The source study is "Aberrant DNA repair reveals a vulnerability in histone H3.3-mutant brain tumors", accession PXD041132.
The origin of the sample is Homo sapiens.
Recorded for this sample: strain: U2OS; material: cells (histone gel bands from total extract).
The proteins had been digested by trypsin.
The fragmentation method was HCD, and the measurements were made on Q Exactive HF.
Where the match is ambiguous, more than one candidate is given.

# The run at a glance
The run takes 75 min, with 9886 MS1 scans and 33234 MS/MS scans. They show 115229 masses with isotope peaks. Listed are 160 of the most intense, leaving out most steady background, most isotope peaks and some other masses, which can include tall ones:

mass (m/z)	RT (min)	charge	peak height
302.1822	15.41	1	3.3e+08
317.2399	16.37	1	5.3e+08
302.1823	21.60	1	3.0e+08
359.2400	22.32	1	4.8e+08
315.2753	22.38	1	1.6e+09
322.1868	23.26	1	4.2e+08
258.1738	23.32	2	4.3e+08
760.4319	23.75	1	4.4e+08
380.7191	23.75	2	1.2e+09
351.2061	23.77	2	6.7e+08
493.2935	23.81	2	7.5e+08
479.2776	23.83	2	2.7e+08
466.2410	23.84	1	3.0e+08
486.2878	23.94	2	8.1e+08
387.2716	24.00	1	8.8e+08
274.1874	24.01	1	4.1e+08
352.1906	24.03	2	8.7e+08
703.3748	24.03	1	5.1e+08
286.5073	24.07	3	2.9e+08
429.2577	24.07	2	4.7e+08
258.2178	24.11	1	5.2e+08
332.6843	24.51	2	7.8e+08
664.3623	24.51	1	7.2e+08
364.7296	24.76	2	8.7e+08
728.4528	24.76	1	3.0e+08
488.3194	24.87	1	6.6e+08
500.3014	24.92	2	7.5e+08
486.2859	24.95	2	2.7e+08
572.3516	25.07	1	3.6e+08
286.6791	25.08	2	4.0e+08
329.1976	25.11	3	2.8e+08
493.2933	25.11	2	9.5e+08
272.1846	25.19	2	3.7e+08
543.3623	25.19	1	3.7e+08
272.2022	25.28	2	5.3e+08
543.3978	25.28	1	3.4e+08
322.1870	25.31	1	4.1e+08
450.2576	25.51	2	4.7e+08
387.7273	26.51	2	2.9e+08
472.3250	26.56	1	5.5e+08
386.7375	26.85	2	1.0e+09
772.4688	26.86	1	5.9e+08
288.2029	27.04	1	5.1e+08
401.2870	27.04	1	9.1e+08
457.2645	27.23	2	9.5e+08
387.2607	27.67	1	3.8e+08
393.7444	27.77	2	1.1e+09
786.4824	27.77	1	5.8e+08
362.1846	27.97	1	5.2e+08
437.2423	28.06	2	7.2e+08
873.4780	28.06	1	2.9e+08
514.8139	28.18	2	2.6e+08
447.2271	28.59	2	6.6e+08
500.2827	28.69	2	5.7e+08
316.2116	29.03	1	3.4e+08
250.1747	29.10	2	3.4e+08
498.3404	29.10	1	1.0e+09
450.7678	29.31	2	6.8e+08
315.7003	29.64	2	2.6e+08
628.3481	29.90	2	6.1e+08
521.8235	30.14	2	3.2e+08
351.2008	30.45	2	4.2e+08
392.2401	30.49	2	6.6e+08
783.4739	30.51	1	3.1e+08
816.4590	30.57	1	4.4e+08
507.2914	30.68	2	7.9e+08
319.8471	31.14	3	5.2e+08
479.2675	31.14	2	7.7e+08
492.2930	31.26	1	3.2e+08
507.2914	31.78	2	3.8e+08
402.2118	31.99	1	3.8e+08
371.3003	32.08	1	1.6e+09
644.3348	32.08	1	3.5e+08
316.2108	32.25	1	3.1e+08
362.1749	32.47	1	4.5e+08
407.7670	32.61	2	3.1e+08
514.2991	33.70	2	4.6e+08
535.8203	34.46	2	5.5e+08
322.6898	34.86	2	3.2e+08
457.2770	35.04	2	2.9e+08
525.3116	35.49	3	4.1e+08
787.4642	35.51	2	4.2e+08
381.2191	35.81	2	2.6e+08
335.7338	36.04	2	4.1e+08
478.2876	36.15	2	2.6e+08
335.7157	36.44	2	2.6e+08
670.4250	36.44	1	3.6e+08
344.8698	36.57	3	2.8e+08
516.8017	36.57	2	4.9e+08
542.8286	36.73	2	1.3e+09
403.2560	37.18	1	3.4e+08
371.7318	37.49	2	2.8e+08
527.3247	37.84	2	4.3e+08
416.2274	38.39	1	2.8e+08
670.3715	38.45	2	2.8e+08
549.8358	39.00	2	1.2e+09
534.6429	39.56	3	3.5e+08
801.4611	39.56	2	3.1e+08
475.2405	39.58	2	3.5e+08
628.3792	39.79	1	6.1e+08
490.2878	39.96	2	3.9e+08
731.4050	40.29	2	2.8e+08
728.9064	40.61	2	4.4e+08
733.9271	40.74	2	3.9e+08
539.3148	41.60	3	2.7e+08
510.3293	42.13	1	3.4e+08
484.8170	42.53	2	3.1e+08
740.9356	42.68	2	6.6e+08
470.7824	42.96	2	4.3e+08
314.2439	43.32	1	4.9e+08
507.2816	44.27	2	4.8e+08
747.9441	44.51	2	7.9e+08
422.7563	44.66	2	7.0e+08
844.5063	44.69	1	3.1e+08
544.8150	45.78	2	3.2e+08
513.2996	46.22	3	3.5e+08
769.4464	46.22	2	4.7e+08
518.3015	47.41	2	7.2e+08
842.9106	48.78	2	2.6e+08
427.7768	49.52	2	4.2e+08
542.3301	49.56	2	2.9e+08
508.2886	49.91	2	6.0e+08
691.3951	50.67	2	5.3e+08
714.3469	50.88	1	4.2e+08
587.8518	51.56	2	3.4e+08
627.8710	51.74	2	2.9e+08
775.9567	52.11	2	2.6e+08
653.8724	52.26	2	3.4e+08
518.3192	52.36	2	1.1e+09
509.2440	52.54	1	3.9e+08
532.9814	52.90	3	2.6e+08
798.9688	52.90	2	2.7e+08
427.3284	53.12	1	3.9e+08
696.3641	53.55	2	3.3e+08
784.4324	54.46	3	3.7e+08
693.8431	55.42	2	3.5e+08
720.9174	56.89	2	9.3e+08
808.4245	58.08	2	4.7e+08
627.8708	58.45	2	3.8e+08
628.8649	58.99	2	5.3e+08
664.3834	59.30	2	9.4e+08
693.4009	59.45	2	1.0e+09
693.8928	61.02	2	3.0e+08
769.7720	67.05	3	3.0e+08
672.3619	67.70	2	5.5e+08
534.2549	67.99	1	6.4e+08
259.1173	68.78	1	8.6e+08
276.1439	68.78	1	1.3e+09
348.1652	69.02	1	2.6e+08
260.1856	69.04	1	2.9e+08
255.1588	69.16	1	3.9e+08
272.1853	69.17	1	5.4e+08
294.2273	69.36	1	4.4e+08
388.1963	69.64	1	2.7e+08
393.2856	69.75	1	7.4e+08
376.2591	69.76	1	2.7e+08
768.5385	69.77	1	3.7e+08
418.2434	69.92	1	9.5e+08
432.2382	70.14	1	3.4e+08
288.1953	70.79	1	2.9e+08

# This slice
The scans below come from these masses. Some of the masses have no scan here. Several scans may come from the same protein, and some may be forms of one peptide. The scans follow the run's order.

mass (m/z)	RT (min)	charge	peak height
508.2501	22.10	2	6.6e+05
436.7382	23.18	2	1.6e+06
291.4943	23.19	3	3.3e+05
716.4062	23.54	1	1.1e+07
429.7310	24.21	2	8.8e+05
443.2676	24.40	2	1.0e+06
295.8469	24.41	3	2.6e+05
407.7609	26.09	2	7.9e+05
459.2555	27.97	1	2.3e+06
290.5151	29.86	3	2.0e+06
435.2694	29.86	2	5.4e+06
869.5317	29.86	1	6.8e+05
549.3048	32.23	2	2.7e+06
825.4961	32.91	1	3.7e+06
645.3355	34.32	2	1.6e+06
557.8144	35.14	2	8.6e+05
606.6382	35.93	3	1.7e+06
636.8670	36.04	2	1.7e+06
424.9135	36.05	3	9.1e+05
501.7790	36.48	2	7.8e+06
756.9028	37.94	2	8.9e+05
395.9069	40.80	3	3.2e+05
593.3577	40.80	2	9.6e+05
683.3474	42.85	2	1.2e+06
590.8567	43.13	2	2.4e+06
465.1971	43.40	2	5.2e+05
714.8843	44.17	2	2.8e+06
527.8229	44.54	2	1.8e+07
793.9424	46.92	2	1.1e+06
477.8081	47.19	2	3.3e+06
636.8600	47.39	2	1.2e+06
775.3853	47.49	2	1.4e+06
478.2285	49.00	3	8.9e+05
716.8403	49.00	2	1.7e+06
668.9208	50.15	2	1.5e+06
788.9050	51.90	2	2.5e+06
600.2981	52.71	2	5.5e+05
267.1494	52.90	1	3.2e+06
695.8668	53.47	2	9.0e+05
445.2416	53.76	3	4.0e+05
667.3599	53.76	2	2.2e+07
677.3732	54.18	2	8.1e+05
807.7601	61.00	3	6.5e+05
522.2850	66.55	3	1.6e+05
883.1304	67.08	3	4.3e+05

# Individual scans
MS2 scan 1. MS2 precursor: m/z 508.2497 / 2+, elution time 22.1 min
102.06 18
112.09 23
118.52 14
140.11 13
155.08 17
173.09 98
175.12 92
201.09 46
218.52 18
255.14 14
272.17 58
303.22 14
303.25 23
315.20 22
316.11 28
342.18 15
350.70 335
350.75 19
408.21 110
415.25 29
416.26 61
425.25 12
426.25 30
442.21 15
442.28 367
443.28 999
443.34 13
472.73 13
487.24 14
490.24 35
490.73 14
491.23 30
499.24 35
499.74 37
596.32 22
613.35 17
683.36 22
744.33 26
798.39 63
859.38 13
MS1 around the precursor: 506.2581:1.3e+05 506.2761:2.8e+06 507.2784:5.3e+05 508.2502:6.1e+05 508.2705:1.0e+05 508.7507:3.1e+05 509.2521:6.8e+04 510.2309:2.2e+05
What each peak is: 350.70 y6++, 408.21 y7++, 173.09 a2, 175.12 y1, 798.39 y7-NH3, 272.17 y2, 201.09 b2, 499.74 precursor-NH3++, 499.24 precursor-H2O++, 316.11 b3, 744.33 b7, 112.09 immonium R-NH3, 596.32 y5-NH3, 683.36 y6-NH3, 102.06 immonium E, 613.35 y5, 342.18 y6-NH3++, 255.14 y2-NH3, 472.73 y8++
Proposed sequence: AEDSGQRPR, very high, 99%
Source protein: Y-box-binding protein 2 (YBX2, Q9Y2T7)

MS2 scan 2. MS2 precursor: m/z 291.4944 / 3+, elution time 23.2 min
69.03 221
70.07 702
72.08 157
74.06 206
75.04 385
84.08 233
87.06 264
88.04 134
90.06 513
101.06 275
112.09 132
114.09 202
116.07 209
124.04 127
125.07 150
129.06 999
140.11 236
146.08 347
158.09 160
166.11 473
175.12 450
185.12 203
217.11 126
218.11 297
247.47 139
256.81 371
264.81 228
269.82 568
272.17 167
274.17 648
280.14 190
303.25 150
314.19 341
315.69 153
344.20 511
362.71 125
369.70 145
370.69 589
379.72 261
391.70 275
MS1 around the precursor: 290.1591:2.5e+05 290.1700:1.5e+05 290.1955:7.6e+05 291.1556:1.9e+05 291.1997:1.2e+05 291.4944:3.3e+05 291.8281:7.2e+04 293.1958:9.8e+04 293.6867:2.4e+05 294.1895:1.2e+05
What each peak is: 344.20 y5++, 166.11 y2++, 175.12 y1, 87.06 a1, 379.72 y6++, 158.09 a2, 315.69 y4++, 88.04 immonium D, 112.09 immonium R-NH3
Proposed sequence: NAGK(+56.03)DRR, high, 90%
Source protein: Ribosomal RNA processing protein 36 homolog (RRP36, Q96EU6)

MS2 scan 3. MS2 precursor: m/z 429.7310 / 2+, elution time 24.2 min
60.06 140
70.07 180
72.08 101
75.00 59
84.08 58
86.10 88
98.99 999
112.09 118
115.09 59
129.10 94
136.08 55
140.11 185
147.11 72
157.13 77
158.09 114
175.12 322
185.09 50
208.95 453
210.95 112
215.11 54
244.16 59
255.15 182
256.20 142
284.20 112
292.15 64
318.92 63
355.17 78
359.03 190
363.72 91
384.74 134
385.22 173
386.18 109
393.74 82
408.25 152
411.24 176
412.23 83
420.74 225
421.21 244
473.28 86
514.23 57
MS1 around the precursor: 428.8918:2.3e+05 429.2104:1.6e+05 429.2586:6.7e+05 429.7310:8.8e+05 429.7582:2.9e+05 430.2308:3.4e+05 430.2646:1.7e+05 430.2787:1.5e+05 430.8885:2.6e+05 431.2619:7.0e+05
What each peak is: 175.12 y1, 421.21 precursor-NH3++, 112.09 immonium R-NH3, 158.09 y1-NH3, 386.18 b3, 86.10 immonium L/I, 473.28 y4, 514.23 b4, 215.11 y2-NH3
Proposed sequence: RNDQIGR, high, 85%; or none of these, very low, 15%
Source protein: Protein LRATD2 (LRATD2, Q96KN1)

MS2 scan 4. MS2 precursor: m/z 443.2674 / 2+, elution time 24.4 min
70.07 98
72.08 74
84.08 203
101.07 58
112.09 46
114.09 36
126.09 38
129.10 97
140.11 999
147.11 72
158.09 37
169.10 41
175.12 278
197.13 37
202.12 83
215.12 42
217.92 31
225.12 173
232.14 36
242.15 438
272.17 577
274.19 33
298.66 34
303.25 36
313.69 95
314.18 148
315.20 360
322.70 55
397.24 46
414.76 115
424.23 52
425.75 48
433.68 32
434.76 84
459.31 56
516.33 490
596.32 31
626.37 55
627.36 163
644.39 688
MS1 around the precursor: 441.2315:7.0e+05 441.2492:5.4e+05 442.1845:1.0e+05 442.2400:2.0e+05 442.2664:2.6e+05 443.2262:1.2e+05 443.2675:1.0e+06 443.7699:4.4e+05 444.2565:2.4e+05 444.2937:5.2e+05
What each peak is: 644.39 y6, 516.33 y5, 242.15 b2, 175.12 y1, 84.08 immonium K-NH3, 225.12 b2-NH3, 627.36 y6-NH3, 314.18 y6-NH3++, 414.76 y7++, 434.76 precursor-NH3++, 72.08 immonium V, 101.07 immonium Q, 459.31 y4, 322.70 y6++, 112.09 immonium R-NH3, 158.09 y1-NH3, 274.19 y2
Proposed sequence: GK(+56.03)QGGKVR, high, 90%
Source protein: Histone H2A.J (H2AJ, Q9BTM1)

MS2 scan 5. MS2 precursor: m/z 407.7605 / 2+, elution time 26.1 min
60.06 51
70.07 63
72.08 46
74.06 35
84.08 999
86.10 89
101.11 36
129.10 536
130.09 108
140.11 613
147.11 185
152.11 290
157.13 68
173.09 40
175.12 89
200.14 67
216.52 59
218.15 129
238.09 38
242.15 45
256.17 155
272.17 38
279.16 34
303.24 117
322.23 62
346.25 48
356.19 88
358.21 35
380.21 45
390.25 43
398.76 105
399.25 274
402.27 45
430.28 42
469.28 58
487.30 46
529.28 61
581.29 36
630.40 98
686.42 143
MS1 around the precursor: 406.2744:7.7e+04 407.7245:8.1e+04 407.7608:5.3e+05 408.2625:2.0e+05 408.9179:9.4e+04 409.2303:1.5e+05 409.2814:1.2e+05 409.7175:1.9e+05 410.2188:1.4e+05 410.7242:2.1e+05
What each peak is: 84.08 immonium K-NH3, 129.10 y1-H2O, 399.25 precursor-NH3++, 147.11 y1, 218.15 y2, 130.09 y1-NH3, 630.40 y6, 86.10 immonium L/I, 356.19 b3, 157.13 a1, 200.14 y2-H2O, 469.28 b4, 346.25 y3, 242.15 b2, 101.11 immonium K
Proposed sequence: K(+56.03)GNLKAK, high, 85%; or none of these, very low, 15%
Source protein: Large ribosomal subunit protein eL6 (RPL6, Q02878)

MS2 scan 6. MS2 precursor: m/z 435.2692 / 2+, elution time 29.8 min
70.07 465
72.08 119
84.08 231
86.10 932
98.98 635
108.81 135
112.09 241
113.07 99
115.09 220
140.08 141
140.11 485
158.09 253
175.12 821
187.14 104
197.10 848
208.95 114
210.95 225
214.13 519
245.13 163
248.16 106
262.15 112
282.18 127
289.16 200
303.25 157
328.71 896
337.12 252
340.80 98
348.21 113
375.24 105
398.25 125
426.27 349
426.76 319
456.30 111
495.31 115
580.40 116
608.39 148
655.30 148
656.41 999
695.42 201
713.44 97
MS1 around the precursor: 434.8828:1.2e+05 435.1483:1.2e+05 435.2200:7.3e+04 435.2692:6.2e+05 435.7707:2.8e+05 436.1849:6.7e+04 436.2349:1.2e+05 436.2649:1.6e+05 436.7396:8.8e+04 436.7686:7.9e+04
What each peak is: 656.41 y5, 86.10 immonium L/I, 328.71 y5++, 197.10 b2-NH3, 175.12 y1, 214.13 b2, 70.07 immonium P, 426.27 precursor-H2O++, 426.76 precursor-NH3++, 158.09 y1-NH3, 112.09 immonium R-NH3, 695.42 b6, 245.13 y2-NH3, 608.39 b5, 282.18 int(PK(+56.03)), 398.25 y6-NH3++, 580.40 a5, 495.31 b4, 348.21 b6++, 262.15 y2, 248.16 b4++, 375.24 y3
Proposed sequence: GRPK(+56.03)LSR, high, 85%; or none of these, very low, 15%
Source protein: Bifunctional arginine demethylase and lysyl-hydroxylase JMJD6 (JMJD6, Q6NYC1)

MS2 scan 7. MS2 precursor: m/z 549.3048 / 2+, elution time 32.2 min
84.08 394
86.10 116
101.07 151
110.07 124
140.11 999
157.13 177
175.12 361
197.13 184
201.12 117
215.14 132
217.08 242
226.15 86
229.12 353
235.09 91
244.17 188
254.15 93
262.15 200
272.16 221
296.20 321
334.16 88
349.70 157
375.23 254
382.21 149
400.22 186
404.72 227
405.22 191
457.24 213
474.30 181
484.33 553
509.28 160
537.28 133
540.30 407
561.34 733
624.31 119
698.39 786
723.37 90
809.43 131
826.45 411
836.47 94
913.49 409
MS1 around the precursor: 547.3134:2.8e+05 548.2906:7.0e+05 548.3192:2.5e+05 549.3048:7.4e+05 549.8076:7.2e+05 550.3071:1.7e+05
What each peak is: 698.39 y6, 561.34 y5, 826.45 y7, 913.49 y8, 540.30 precursor-H2O++, 84.08 immonium K-NH3, 175.12 y1, 375.23 y3, 404.72 y7-H2O++, 272.16 b2, 457.24 y8++, 262.15 y2, 405.22 y7-NH3++, 244.17 a2, 400.22 b3, 474.30 y4, 157.13 a1, 509.28 a4, 349.70 y6++, 101.07 immonium Q, 382.21 b3-H2O, 537.28 b4, 809.43 y7-NH3, 110.07 immonium H, 624.31 b5, 201.12 int(LS), 86.10 immonium L/I, 836.47 b7, 254.15 b2-H2O, 723.37 b6
Proposed sequence: (+56.03)-KSQHSVLSR, moderate, 80%; or K(+56.03)SQHSVLSR, very low, 10%
The site of the modification is ambiguous.
Source protein: Syntaxin-3 (STX3, Q13277)

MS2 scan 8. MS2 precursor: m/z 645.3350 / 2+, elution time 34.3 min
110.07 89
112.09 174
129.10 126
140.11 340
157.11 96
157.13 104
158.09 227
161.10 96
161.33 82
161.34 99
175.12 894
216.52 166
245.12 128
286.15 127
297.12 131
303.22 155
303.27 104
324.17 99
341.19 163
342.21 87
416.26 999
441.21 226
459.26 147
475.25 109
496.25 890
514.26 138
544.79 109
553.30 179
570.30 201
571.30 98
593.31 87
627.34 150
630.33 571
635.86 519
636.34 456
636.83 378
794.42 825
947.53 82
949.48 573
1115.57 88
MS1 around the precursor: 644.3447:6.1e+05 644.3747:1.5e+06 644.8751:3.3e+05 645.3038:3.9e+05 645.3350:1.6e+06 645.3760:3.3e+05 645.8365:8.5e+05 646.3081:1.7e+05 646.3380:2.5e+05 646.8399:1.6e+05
What each peak is: 175.12 y1, 496.25 y4, 794.42 b7, 949.48 y8, 636.83 precursor-NH3++, 158.09 y1-NH3, 553.30 y9++, 112.09 immonium R-NH3, 341.19 b3, 245.12 y2-NH3, 544.79 y9-NH3++, 475.25 y8++, 324.17 b3-NH3, 157.11 y1-H2O, 593.31 y10-NH3++
Proposed sequence: SPRPK(+56.03)GDFSSR, low, 40%; or none of these, low, 60%
Source protein: Syntaxin-18 (STX18, Q9P2W9), if the peptide is right

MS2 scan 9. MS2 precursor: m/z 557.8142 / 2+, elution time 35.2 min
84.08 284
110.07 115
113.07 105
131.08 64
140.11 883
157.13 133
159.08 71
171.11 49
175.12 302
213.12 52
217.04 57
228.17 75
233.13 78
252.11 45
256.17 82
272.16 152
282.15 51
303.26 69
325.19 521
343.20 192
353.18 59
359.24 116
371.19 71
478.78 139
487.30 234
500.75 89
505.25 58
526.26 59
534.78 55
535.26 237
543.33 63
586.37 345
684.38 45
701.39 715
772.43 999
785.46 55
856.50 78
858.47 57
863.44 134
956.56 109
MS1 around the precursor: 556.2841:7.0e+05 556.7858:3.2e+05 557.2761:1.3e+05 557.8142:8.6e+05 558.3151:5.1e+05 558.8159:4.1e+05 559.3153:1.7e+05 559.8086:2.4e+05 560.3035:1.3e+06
What each peak is: 772.43 y6, 701.39 y5, 325.19 b3-H2O, 586.37 y4, 175.12 y1, 487.30 y3, 343.20 b3, 272.16 int(SK(+56.03)), 478.78 y7++, 359.24 y2, 256.17 int(K(+56.03)A), 228.17 int(K(+56.03)A-CO), 159.08 b2, 371.19 int(K(+56.03)AD), 131.08 a2, 684.38 y5-NH3
Proposed sequence: ASK(+56.03)ADVQK(+56.03)R, high, 90%
Source protein: Alanine--tRNA ligase, cytoplasmic (AARS1, P49588)

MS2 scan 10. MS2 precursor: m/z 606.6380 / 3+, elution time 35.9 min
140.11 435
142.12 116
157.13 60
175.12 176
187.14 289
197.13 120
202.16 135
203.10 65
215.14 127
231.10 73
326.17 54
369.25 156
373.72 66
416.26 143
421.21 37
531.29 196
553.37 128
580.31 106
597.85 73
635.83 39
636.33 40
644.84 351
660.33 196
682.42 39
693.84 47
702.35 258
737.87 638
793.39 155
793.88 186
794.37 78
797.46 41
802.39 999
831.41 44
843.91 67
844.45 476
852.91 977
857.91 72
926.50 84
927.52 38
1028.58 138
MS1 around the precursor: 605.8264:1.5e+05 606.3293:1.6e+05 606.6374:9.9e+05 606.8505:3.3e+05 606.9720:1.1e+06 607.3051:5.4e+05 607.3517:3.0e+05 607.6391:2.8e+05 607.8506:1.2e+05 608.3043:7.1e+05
What each peak is: 802.39 y13++, 852.91 y14++, 737.87 y12++, 644.84 y10++, 187.14 a2, 702.35 y11++, 793.88 y13-H2O++ 13C, 175.12 y1, 793.39 y13-H2O++, 215.14 b2, 197.13 b2-H2O, 580.31 y9++, 231.10 int(TE), 843.91 y14-H2O++, 373.72 y6++, 203.10 int(TE-CO), 326.17 b3-H2O, 693.84 y11-NH3++, 636.33 y10-H2O++ 13C, 635.83 y10-H2O++
Proposed sequence: ITEADEK(+56.03)NDRTSLNR, high, 85%; or none of these, very low, 15%
Source protein: Large ribosomal subunit protein mL46 (MRPL46, Q9H2W6)

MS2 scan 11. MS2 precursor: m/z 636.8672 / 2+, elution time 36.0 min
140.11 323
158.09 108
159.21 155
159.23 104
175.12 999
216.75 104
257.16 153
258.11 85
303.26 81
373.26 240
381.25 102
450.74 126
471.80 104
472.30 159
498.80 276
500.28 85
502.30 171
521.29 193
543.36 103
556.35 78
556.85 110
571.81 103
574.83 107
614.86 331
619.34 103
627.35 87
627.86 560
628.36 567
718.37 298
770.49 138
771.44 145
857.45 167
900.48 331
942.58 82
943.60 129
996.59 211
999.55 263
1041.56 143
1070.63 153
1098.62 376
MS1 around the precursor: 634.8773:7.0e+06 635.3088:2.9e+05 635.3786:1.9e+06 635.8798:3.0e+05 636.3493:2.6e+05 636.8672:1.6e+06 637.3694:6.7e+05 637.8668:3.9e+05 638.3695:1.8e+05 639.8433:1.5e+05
What each peak is: 175.12 y1, 628.36 precursor-NH3++, 627.86 precursor-H2O++, 1098.62 b9, 900.48 b7, 718.37 y6, 999.55 b8, 373.26 y3, 521.29 y8-NH3++, 502.30 y4, 857.45 y7-NH3, 257.16 y2-NH3, 771.44 b6, 1041.56 y8-NH3, 450.74 b7++, 158.09 y1-NH3, 571.81 y9-NH3++, 381.25 b3-H2O, 500.28 b8++
Proposed sequence: LTK(+56.03)RSEEVVR, high, 90%
Source protein: Tax1-binding protein 3 (TAX1BP3, O14907)

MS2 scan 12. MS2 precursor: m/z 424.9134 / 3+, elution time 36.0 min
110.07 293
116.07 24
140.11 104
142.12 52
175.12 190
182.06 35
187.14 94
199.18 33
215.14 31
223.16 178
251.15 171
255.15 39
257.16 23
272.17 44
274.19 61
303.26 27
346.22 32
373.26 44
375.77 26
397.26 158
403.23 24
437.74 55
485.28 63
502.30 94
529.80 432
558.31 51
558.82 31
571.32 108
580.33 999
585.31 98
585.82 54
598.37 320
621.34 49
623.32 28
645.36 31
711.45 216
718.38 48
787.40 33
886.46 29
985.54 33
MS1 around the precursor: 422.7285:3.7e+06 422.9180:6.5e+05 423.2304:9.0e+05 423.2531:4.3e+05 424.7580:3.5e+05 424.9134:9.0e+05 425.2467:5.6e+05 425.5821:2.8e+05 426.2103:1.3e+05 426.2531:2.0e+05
The same neutral mass as scan 11, in a different charge state and at about the same time. Shared peaks include that scan's y1, y3, y4 and y6.
What each peak is: 580.33 y9++, 529.80 y8++, 175.12 y1, 571.32 y9-H2O++, 502.30 y4, 187.14 a2, 274.19 y2, 437.74 y7++, 718.38 y6, 373.26 y3, 215.14 b2, 257.16 y2-NH3
Proposed sequence: LTK(+56.03)RSEEVVR, high, 90%
Source protein: Tax1-binding protein 3 (TAX1BP3, O14907)

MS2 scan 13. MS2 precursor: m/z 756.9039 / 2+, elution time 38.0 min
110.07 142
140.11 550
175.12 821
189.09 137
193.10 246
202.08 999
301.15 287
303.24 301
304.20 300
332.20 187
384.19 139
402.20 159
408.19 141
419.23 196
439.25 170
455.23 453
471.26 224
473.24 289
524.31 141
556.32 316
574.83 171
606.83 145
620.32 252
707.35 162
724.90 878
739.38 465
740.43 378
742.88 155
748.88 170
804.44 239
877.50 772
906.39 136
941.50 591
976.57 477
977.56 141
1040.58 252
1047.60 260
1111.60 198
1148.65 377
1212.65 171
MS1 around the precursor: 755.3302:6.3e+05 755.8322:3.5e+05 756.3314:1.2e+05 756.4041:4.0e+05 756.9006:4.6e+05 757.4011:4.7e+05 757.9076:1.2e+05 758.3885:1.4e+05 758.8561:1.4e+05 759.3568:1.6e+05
What each peak is: 202.08 b2, 724.90 precursor-CH4SO++, 175.12 y1, 877.50 y7-CH4SO, 941.50 y7, 976.57 y8-CH4SO, 455.23 b5-H2O, 1148.65 y10-CH4SO, 556.32 y5-CH4SO, 473.24 b5, 301.15 b3, 1047.60 y9-CH4SO, 620.32 y5, 1040.58 y8, 804.44 y6, 471.26 y7++, 1111.60 y9, 1212.65 y10, 574.83 y10-CH4SO++, 439.25 y7-CH4SO++, 402.20 b4, 606.83 y10++, 110.07 immonium H, 384.19 b4-H2O
Proposed sequence: SNVTAVHK(+56.03)ANIM(+15.99)R, high, 90%
Source protein: Isocitrate dehydrogenase [NAD] subunit alpha, mitochondrial (IDH3A, P50213)

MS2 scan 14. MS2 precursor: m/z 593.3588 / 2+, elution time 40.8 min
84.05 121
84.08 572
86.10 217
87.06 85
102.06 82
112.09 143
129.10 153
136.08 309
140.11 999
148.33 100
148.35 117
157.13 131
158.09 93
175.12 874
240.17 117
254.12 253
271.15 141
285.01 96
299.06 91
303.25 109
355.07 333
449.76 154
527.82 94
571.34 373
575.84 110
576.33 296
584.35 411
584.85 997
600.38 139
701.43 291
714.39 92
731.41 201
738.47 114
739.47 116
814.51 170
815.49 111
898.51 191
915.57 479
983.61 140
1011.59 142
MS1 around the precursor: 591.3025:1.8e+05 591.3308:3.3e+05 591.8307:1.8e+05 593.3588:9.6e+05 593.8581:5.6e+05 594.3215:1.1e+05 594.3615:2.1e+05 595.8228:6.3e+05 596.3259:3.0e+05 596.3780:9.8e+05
What each peak is: 584.85 precursor-NH3++, 175.12 y1, 915.57 y7, 584.35 precursor-H2O++, 701.43 y5, 254.12 b2-NH3, 86.10 immonium L/I, 898.51 b7, 814.51 y6, 449.76 b7++, 112.09 immonium R-NH3, 1011.59 b8, 271.15 b2, 983.61 a8, 600.38 y4, 84.05 immonium Q-NH3, 527.82 y8-NH3++, 158.09 y1-NH3, 714.39 b6, 87.06 a1
Proposed sequence: NRTLTQK(+56.03)LR, high, 90%
Source protein: MKI67 FHA domain-interacting nucleolar phosphoprotein (NIFK, Q9BYG3)

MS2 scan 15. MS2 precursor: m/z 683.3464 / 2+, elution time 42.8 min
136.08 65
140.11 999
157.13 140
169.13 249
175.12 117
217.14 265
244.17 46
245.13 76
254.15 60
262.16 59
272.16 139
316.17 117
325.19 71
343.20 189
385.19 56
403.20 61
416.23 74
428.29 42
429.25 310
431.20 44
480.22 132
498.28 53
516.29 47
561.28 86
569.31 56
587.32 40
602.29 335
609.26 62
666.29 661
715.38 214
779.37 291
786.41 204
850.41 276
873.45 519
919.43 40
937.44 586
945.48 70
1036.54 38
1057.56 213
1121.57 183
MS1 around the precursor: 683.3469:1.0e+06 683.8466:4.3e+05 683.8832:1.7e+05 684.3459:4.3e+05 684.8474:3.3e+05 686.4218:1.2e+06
What each peak is: 666.29 y6, 937.44 y9, 873.45 y9-CH4SO, 602.29 y6-CH4SO, 429.25 b3, 779.37 y7, 850.41 y8, 217.14 a2, 715.38 y7-CH4SO, 1057.56 y10-CH4SO, 786.41 y8-CH4SO, 343.20 int(K(+56.03)SA), 1121.57 y10, 272.16 int(K(+56.03)S), 480.22 y4, 316.17 int(MK(+56.03)), 175.12 y1, 561.28 y10++, 245.13 b2, 416.23 y4-CH4SO, 325.19 int(K(+56.03)SA-H2O), 609.26 y5, 403.20 int(MK(+56.03)S), 254.15 int(K(+56.03)S-H2O), 385.19 int(MK(+56.03)S-H2O), 569.31 b5-H2O, 498.28 b4-H2O, 516.29 b4, 244.17 int(K(+56.03)S-CO), 587.32 b5, 919.43 y9-H2O
Proposed sequence: LMK(+56.03)SAIGEGM(+15.99)TR, high, 90%
Source protein: V-type proton ATPase subunit B, brain isoform (ATP6V1B2, P21281) (or a close relative)

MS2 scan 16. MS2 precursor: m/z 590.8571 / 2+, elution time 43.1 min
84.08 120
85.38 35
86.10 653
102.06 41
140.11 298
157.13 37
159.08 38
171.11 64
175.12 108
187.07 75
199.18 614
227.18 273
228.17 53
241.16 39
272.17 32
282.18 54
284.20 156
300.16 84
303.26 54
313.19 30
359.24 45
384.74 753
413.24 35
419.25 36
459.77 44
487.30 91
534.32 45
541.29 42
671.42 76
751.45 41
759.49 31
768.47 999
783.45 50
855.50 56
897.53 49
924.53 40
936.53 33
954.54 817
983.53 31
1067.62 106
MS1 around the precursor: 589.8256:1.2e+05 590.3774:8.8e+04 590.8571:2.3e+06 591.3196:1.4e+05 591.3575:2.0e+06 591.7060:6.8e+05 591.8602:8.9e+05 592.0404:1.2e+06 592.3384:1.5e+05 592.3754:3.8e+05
What each peak is: 768.47 y5, 954.54 y7, 384.74 y5++, 86.10 immonium L/I, 199.18 a2, 227.18 b2, 284.20 b3, 175.12 y1, 1067.62 y8, 487.30 y3, 300.16 int(LGE), 671.42 y4, 187.07 int(GE), 171.11 int(LG), 282.18 int(PK(+56.03)), 897.53 y6, 534.32 y8++, 359.24 y2, 751.45 y5-NH3, 102.06 immonium E, 159.08 int(GE-CO), 413.24 b4, 936.53 y7-H2O, 313.19 int(K(+56.03)Q)
Proposed sequence: ILGEPK(+56.03)QK(+56.03)R, high, 90%
Source protein: Protein-glutamine gamma-glutamyltransferase 2 (TGM2, P21980)

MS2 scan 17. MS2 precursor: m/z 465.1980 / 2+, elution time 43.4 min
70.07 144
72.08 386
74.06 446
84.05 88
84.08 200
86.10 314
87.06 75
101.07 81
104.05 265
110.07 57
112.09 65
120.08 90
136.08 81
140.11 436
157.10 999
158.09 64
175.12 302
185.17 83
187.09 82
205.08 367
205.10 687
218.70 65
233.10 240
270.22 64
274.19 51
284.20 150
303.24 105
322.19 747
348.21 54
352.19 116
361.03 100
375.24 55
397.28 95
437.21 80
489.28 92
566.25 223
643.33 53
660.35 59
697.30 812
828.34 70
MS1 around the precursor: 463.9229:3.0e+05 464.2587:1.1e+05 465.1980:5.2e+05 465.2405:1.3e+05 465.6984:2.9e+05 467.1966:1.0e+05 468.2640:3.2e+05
What each peak is: 697.30 y5, 322.19 y2, 205.10 a2, 74.06 a1, 175.12 y1, 104.05 immonium M, 233.10 b2, 566.25 y4, 120.08 immonium F, 84.05 immonium E-H2O, 437.21 y3, 828.34 y6, 112.09 immonium R-NH3, 158.09 y1-NH3
Proposed sequence: TMMEDFR, very high, 99%
Source protein: Eukaryotic translation initiation factor 3 subunit B (EIF3B, P55884)

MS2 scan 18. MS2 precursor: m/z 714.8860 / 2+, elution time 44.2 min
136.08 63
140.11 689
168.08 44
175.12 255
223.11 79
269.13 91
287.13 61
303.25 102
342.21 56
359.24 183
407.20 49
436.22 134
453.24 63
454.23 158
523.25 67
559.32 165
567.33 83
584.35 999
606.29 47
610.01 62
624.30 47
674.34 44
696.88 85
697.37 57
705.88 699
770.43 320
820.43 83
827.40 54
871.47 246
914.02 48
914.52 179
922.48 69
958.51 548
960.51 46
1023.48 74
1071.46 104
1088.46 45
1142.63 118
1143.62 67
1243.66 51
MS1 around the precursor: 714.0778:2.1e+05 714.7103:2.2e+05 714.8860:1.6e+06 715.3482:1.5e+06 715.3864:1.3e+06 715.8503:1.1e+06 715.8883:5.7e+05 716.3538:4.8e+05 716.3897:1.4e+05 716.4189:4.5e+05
What each peak is: 584.35 y4, 705.88 precursor-H2O++, 958.51 y7, 770.43 y5, 175.12 y1, 359.24 y2, 454.23 b4-NH3, 1142.63 y8, 269.13 b3-H2O, 567.33 y4-NH3, 453.24 b4-H2O, 287.13 b3, 342.21 y2-NH3, 827.40 b7-H2O, 168.08 b2-H2O
Proposed sequence: QGTK(+56.03)STWPQK(+56.03)R, high, 90%
Source protein: Ribosomal RNA-processing protein 7 homolog A (RRP7A, Q9Y3A4)

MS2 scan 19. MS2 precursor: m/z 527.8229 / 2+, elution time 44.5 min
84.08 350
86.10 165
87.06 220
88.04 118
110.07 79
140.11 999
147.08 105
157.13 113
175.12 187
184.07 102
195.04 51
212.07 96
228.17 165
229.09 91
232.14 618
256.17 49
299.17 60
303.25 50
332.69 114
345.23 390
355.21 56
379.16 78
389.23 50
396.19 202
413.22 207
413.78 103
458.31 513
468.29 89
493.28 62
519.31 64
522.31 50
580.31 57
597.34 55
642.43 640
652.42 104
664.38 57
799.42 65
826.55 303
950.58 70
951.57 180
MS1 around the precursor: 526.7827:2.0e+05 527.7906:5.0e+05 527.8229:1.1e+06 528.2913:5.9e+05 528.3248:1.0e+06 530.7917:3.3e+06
What each peak is: 642.43 y5, 232.14 y2, 458.31 y4, 345.23 y3, 826.55 y6, 87.06 a1, 413.22 b3, 396.19 b3-NH3, 175.12 y1, 86.10 immonium L/I, 413.78 y6++, 212.07 b2-NH3, 229.09 b2, 519.31 precursor-NH3++, 299.17 b4++, 580.31 b4-NH3, 597.34 b4
Proposed sequence: NNK(+56.03)K(+56.03)LLGR, high, 90%
Source protein: Small nuclear ribonucleoprotein Sm D2 (SNRPD2, P62316)

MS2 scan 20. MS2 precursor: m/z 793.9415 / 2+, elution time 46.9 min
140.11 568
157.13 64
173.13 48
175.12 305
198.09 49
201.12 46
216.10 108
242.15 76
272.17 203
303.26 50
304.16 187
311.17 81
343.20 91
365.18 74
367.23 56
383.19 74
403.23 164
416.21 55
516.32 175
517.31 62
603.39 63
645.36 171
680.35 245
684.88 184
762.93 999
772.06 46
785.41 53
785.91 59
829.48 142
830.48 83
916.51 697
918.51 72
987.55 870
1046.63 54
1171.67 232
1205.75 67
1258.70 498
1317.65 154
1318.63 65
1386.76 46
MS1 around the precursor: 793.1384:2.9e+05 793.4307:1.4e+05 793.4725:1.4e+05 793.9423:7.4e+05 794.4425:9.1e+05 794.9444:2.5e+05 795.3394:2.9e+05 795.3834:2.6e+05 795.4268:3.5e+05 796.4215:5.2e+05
What each peak is: 987.55 y8, 916.51 y7, 1258.70 y10, 175.12 y1, 1171.67 y9, 304.16 y2, 684.88 y11-H2O++, 516.32 y4, 645.36 y5, 403.23 y3, 829.48 y6, 216.10 int(SQ), 343.20 int(SK(+56.03)A), 311.17 b3-H2O, 198.09 int(SQ-H2O), 173.13 a2, 201.12 b2, 1386.76 y11
Proposed sequence: LSQSK(+56.03)ASK(+56.03)ELVER, high, 90%
Source protein: Eukaryotic translation initiation factor 3 subunit B (EIF3B, P55884)

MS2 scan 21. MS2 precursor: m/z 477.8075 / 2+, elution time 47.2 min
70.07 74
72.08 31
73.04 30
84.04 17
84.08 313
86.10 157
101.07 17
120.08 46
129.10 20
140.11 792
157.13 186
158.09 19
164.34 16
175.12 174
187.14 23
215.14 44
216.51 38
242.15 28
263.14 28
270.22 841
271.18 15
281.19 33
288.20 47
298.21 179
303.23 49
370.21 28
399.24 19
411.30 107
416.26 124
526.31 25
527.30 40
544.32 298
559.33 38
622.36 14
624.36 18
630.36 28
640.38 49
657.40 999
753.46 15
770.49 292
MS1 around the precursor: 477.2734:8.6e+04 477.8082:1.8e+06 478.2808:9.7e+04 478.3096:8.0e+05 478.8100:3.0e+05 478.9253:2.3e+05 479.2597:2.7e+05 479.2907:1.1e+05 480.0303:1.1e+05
What each peak is: 657.40 y5, 270.22 a2, 544.32 y4, 770.49 y6, 157.13 a1, 298.21 b2, 175.12 y1, 86.10 immonium L/I, 416.26 y3, 411.30 b3, 640.38 y5-NH3, 288.20 y2, 527.30 y4-NH3, 281.19 b2-NH3, 370.21 int(LQQ), 242.15 int(LQ), 526.31 y4-H2O, 399.24 y3-NH3, 158.09 y1-NH3, 101.07 immonium Q, 84.04 immonium Q-NH3, 753.46 y6-NH3, 271.18 y2-NH3
Proposed sequence: K(+56.03)LLQQIR, low, 40%; or K(+56.03)LIQQLR, low, 40%; or (+56.03)-KLLQQIR, very low, 5%; or none of these, very low, 15%
Source protein: Uncharacterized protein C11orf98 (C11orf98, E9PRG8) (or a close relative)

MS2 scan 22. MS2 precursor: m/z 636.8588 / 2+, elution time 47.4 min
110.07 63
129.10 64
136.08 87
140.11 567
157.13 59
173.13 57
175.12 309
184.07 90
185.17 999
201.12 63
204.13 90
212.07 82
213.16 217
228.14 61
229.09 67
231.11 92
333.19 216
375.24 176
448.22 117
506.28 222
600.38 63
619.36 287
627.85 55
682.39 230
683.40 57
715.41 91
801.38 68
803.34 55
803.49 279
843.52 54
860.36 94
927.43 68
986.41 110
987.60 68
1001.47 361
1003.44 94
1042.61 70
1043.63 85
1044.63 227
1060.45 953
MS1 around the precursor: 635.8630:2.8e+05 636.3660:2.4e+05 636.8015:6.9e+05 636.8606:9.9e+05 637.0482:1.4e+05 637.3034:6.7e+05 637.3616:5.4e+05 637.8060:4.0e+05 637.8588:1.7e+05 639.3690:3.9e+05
What each peak is: 175.12 y1, 619.36 y5, 803.49 y6, 1044.63 y8, 506.28 y4, 375.24 y3, 212.07 b2-NH3, 987.60 y7, 229.09 b2, 627.85 precursor-H2O++
Proposed sequence: NNGK(+56.03)K(+56.03)LMTVR, high, 90%
Source protein: Small ribosomal subunit protein uS7 (RPS5, P46782)

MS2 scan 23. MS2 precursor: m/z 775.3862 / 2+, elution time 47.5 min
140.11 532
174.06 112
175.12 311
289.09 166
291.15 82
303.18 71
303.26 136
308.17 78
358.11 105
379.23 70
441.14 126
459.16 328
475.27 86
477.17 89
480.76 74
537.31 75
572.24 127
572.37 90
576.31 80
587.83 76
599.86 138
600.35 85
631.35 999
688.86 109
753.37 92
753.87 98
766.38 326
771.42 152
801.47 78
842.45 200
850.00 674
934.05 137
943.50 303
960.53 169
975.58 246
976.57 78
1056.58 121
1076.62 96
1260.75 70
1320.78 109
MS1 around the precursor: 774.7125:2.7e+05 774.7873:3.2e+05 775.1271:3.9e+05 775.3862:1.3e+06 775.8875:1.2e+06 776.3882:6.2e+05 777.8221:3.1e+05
What each peak is: 631.35 y11++, 459.16 b4-H2O, 766.38 precursor-H2O++, 175.12 y1, 943.50 y8-NH3, 842.45 y7-NH3, 960.53 y8, 289.09 b2, 771.42 y6-NH3, 572.24 b5-H2O, 1056.58 y9-NH3, 174.06 b1, 688.86 y12++, 358.11 b3-H2O, 572.37 y4, 477.17 b4, 587.83 y10++, 537.31 y9++, 480.76 y8++, 303.18 y2
Proposed sequence: (+42.01)-MDSTLTASEIRQR, very high, 99%
Source protein: Alanine--tRNA ligase, cytoplasmic (AARS1, P49588)

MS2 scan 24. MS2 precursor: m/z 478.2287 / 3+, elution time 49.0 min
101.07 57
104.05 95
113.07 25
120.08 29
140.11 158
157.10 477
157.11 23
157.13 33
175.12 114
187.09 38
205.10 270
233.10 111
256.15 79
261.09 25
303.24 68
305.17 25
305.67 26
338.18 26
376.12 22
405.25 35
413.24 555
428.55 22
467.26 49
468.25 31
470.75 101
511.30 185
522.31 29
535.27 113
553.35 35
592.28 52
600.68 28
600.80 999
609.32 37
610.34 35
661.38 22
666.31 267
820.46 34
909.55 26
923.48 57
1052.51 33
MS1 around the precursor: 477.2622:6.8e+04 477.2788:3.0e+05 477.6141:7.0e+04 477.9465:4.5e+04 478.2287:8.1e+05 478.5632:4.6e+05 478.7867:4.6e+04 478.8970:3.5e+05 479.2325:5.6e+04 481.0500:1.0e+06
What each peak is: 600.80 y8++, 413.24 y5++, 205.10 a2, 666.31 y9++, 175.12 y1, 535.27 y7++, 233.10 b2, 470.75 y6++, 104.05 immonium M, 923.48 y6-NH3, 592.28 y8-NH3++, 1052.51 y7-NH3, 522.31 y3, 120.08 immonium F, 338.18 y2, 261.09 int(ME), 376.12 int(MED), 661.38 y4-NH3
Proposed sequence: TMMEDFRK(+56.03)YR, high, 90%
Source protein: Eukaryotic translation initiation factor 3 subunit B (EIF3B, P55884)

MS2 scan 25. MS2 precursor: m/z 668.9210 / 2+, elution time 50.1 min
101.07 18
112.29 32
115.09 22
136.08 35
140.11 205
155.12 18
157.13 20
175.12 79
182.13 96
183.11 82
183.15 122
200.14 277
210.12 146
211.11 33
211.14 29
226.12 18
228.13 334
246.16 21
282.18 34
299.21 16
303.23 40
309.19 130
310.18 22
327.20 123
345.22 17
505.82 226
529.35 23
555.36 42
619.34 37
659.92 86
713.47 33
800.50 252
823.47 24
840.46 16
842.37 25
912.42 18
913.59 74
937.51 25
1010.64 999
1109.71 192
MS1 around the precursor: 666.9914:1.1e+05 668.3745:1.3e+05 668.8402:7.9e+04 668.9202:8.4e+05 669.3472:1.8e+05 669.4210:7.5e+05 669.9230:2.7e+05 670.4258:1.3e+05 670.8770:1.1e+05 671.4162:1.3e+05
What each peak is: 1010.64 y8, 228.13 b2, 200.14 a2, 800.50 y6, 505.82 y8++, 1109.71 y9, 210.12 b2-H2O, 309.19 b3-H2O, 327.20 b3, 183.15 int(PI-CO), 659.92 precursor-H2O++, 175.12 y1, 913.59 y7, 555.36 y9++, 211.11 b2-NH3, 713.47 y5, 211.14 int(PI), 529.35 y4, 310.18 b3-NH3, 246.16 y2, 101.07 a1, 345.22 y3, 299.21 a3
Proposed sequence: QVVPISK(+56.03)K(+56.03)VAR, high, 90%
Source protein: Ribosomal RNA processing protein 36 homolog (RRP36, Q96EU6)

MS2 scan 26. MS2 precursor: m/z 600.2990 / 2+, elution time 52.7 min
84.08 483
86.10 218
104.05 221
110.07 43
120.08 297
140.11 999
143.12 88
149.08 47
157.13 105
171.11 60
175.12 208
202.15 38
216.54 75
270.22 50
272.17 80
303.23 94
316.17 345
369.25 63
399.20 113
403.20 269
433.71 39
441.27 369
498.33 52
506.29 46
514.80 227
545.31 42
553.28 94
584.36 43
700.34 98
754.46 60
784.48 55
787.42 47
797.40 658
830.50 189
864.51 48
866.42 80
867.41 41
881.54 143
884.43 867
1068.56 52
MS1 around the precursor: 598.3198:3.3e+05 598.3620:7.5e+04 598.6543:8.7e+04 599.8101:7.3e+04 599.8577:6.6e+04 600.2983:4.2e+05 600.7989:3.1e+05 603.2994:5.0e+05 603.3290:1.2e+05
What each peak is: 884.43 y8, 797.40 y7, 316.17 b2, 120.08 immonium F, 403.20 b3, 104.05 immonium M, 175.12 y1, 399.20 y7++, 700.34 y6, 553.28 y5, 866.42 y8-H2O, 867.41 y8-NH3, 433.71 y8-H2O++
Proposed sequence: MK(+56.03)SPFGSSFR, high, 90%
Source protein: DDB1- and CUL4-associated factor 1 (DCAF1, Q9Y4B6)

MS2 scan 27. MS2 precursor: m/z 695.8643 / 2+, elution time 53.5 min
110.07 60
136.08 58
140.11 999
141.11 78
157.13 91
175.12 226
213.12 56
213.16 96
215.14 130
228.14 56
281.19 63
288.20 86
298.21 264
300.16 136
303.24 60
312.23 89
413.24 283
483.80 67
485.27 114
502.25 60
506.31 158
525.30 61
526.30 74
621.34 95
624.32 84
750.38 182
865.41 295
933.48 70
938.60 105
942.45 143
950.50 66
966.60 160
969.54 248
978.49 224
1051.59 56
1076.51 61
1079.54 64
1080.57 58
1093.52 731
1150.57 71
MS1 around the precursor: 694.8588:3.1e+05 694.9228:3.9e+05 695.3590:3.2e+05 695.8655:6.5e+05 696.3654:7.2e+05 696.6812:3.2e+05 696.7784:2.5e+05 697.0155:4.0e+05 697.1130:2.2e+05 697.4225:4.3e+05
What each peak is: 1093.52 y8, 865.41 y6, 413.24 b3, 298.21 b2, 175.12 y1, 978.49 y7, 750.38 y5, 506.31 y3, 300.16 int(K(+56.03)D), 621.34 y4, 624.32 b5-NH3, 281.19 b2-NH3
Proposed sequence: LK(+56.03)DIDEDFK(+56.03)R, high, 90%
Source protein: Atlastin-2 (ATL2, Q8NHH9)

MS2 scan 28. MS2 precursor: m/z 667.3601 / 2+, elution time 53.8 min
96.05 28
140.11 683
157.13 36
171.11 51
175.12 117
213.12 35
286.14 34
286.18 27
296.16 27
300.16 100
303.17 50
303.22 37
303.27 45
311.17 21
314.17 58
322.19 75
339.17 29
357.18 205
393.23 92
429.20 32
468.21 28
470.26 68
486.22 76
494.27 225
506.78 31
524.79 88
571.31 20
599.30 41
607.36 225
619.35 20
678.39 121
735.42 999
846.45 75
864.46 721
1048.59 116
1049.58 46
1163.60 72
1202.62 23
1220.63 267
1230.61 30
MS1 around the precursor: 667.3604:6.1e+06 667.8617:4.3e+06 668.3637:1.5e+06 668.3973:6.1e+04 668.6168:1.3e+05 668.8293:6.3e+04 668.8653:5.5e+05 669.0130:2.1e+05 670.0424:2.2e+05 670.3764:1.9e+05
What each peak is: 735.42 y7, 864.46 y8, 1220.63 y11, 494.27 y4, 607.36 y5, 357.18 int(GDK(+56.03)), 678.39 y6, 175.12 y1, 1048.59 y9, 300.16 int(DK(+56.03)), 393.23 y3, 524.79 y9++, 486.22 int(GDK(+56.03)E), 846.45 y8-H2O, 322.19 y2, 1163.60 y10, 470.26 b4, 314.17 int(K(+56.03)E), 171.11 b2, 599.30 b5, 286.14 b3, 429.20 int(DK(+56.03)E), 286.18 int(ALT), 296.16 int(K(+56.03)E-H2O), 1202.62 y11-H2O, 571.31 a5
Proposed sequence: IGDK(+56.03)EGALTAFR, high, 90%
Source protein: 26S proteasome non-ATPase regulatory subunit 6 (PSMD6, Q15008)

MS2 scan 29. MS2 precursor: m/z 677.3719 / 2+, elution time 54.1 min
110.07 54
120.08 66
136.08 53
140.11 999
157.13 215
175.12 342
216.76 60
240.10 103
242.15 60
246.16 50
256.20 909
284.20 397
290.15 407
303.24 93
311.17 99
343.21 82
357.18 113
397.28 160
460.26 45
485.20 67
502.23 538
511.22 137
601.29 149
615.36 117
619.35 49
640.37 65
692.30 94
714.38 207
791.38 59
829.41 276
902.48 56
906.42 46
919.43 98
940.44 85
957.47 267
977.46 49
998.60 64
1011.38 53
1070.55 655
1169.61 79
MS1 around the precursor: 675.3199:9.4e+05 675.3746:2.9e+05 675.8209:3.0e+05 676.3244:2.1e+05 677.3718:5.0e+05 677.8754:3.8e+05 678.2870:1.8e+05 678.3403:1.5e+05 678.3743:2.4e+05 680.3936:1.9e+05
What each peak is: 256.20 a2, 1070.55 y9, 502.23 y4, 290.15 y2, 284.20 b2, 175.12 y1, 829.41 y7, 957.47 y8, 157.13 a1, 714.38 y6, 397.28 b3, 601.29 y5, 357.18 int(LQD), 940.44 y8-NH3, 1169.61 y10, 485.20 y4-NH3, 640.37 b5, 242.15 int(LQ)
Proposed sequence: K(+56.03)VLQDLVPDDR, high, 90%
Source protein: Zinc finger protein 512 (ZNF512, Q96ME7)

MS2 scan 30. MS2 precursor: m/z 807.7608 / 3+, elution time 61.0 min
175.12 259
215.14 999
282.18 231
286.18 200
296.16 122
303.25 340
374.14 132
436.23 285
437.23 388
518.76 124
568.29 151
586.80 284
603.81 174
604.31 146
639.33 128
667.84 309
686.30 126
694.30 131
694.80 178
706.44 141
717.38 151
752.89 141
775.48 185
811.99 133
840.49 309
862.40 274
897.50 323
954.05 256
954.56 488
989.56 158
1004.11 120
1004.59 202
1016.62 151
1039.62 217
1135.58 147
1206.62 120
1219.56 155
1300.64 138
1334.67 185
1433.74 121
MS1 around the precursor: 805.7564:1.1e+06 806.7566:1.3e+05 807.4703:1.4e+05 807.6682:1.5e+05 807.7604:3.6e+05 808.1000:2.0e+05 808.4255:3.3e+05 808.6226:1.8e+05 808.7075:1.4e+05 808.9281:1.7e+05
What each peak is: 215.14 y2, 667.84 b14++, 286.18 b2, 1334.67 b14, 603.81 b12++, 717.38 b15++, 568.29 b11++, 1135.58 b11, 752.89 b16++, 639.33 b13++, 518.76 b10++, 1433.74 b15, 1206.62 b12
Proposed sequence: TK(+56.03)AIEHADGGVAAGVAVLDNPYPV as its M+1 isotope, low, 40%; or none of these, low, 60%
Source protein: Glutathione synthetase (GSS, P48637), if the peptide is right

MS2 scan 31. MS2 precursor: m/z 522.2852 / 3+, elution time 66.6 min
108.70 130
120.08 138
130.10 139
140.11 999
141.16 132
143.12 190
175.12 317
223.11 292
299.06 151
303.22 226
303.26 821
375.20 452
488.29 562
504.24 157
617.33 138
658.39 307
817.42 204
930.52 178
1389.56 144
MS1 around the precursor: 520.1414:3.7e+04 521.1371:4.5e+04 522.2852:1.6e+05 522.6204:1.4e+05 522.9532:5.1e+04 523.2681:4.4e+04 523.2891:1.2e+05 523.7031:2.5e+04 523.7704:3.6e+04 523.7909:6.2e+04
What each peak is: none made
Proposed sequence: no reliable match

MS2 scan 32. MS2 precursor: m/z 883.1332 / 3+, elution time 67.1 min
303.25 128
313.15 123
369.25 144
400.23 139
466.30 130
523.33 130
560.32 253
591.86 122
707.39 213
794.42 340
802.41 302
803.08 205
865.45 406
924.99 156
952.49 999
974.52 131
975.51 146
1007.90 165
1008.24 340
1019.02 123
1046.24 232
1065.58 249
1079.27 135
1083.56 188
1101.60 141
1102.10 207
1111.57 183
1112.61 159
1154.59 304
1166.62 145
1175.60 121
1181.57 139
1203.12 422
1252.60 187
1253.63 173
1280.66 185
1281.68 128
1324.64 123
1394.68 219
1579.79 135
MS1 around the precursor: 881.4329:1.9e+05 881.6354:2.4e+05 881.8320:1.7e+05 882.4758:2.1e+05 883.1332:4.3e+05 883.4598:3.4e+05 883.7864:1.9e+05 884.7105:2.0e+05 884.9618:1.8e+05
What each peak is: 952.49 y10, 865.45 y9, 794.42 y8, 560.32 y6, 1065.58 y11, 707.39 y7, 1280.66 y13, 1253.63 b12, 1166.62 y12, 369.25 int(ALK(+56.03)), 974.52 y18++, 466.30 int(PALK(+56.03)), 313.15 int(GSPA)
Proposed sequence: SADGSPALK(+56.03)QIEINTISASFGGLASR as its M+1 isotope, low, 40%; or none of these, low, 60%
Source protein: Glutathione synthetase (GSS, P48637), if the peptide is right

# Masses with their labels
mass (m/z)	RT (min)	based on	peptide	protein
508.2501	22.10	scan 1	AEDSGQRPR	YBX2
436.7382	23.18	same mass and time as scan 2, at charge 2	NAGK(+56.03)DRR	RRP36
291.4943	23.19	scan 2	NAGK(+56.03)DRR	RRP36
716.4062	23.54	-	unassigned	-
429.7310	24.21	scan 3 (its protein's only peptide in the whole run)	RNDQIGR	LRATD2 (rests on one peptide)
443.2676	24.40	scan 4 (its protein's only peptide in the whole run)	GK(+56.03)QGGKVR	H2AJ (rests on one peptide)
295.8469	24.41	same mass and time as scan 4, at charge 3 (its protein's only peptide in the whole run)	GK(+56.03)QGGKVR	H2AJ (rests on one peptide)
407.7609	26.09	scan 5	K(+56.03)GNLKAK	RPL6
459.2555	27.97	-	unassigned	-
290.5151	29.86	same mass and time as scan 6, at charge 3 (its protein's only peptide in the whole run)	GRPK(+56.03)LSR	JMJD6 (rests on one peptide)
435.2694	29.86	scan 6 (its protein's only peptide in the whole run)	GRPK(+56.03)LSR	JMJD6 (rests on one peptide)
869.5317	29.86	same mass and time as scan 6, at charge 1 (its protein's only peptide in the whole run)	GRPK(+56.03)LSR	JMJD6 (rests on one peptide)
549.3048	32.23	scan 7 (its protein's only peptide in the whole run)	(+56.03)-KSQHSVLSR (site uncertain)	STX3 (rests on one peptide)
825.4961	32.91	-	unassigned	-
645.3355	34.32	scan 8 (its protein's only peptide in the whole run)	SPRPK(+56.03)GDFSSR (only a guess)	STX18, if the peptide is right (rests on one peptide)
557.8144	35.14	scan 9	ASK(+56.03)ADVQK(+56.03)R	AARS1
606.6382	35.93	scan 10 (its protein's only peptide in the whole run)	ITEADEK(+56.03)NDRTSLNR	MRPL46 (rests on one peptide)
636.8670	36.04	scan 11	LTK(+56.03)RSEEVVR	TAX1BP3
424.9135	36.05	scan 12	LTK(+56.03)RSEEVVR	TAX1BP3
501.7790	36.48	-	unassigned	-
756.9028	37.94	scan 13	SNVTAVHK(+56.03)ANIM(+15.99)R	IDH3A
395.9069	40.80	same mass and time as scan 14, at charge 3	NRTLTQK(+56.03)LR	NIFK
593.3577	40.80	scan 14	NRTLTQK(+56.03)LR	NIFK
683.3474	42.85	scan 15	LMK(+56.03)SAIGEGM(+15.99)TR	ATP6V1B2 (or a close relative)
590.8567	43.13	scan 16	ILGEPK(+56.03)QK(+56.03)R	TGM2
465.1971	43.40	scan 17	TMMEDFR	EIF3B
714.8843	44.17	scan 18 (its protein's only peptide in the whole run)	QGTK(+56.03)STWPQK(+56.03)R	RRP7A (rests on one peptide)
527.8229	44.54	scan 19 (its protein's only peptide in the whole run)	NNK(+56.03)K(+56.03)LLGR	SNRPD2 (rests on one peptide)
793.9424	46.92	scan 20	LSQSK(+56.03)ASK(+56.03)ELVER	EIF3B
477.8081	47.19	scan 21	K(+56.03)LLQQIR (site uncertain)	C11orf98 (or a close relative)
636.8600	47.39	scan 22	NNGK(+56.03)K(+56.03)LMTVR	RPS5
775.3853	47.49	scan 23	(+42.01)-MDSTLTASEIRQR	AARS1
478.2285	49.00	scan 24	TMMEDFRK(+56.03)YR	EIF3B
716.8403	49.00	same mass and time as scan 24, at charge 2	TMMEDFRK(+56.03)YR	EIF3B
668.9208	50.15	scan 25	QVVPISK(+56.03)K(+56.03)VAR	RRP36
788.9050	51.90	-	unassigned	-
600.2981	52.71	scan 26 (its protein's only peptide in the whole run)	MK(+56.03)SPFGSSFR	DCAF1 (rests on one peptide)
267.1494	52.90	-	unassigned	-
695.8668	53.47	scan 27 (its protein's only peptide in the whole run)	LK(+56.03)DIDEDFK(+56.03)R	ATL2 (rests on one peptide)
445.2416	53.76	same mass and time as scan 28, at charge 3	IGDK(+56.03)EGALTAFR	PSMD6
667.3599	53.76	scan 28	IGDK(+56.03)EGALTAFR	PSMD6
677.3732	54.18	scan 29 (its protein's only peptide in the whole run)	K(+56.03)VLQDLVPDDR	ZNF512 (rests on one peptide)
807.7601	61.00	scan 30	TK(+56.03)AIEHADGGVAAGVAVLDNPYPV as its M+1 isotope (only a guess)	GSS, if the peptide is right
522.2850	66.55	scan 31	unassigned	-
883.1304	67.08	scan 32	SADGSPALK(+56.03)QIEINTISASFGGLASR as its M+1 isotope (only a guess)	GSS, if the peptide is right

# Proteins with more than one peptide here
- Scans 2 and 25: 2 peptides of Ribosomal RNA processing protein 36 homolog (RRP36, Q96EU6). These scans cover residues 108-118 and 246-252 of its 259 residues.
- Scans 9 and 23: 2 peptides of Alanine--tRNA ligase, cytoplasmic (AARS1, P49588). These scans cover residues 1-13 and 832-840 of its 968 residues.
- Scans 17, 20 and 24: 3 peptides of Eukaryotic translation initiation factor 3 subunit B (EIF3B, P55884). These scans cover residues 737-749 and 752-761 of its 814 residues.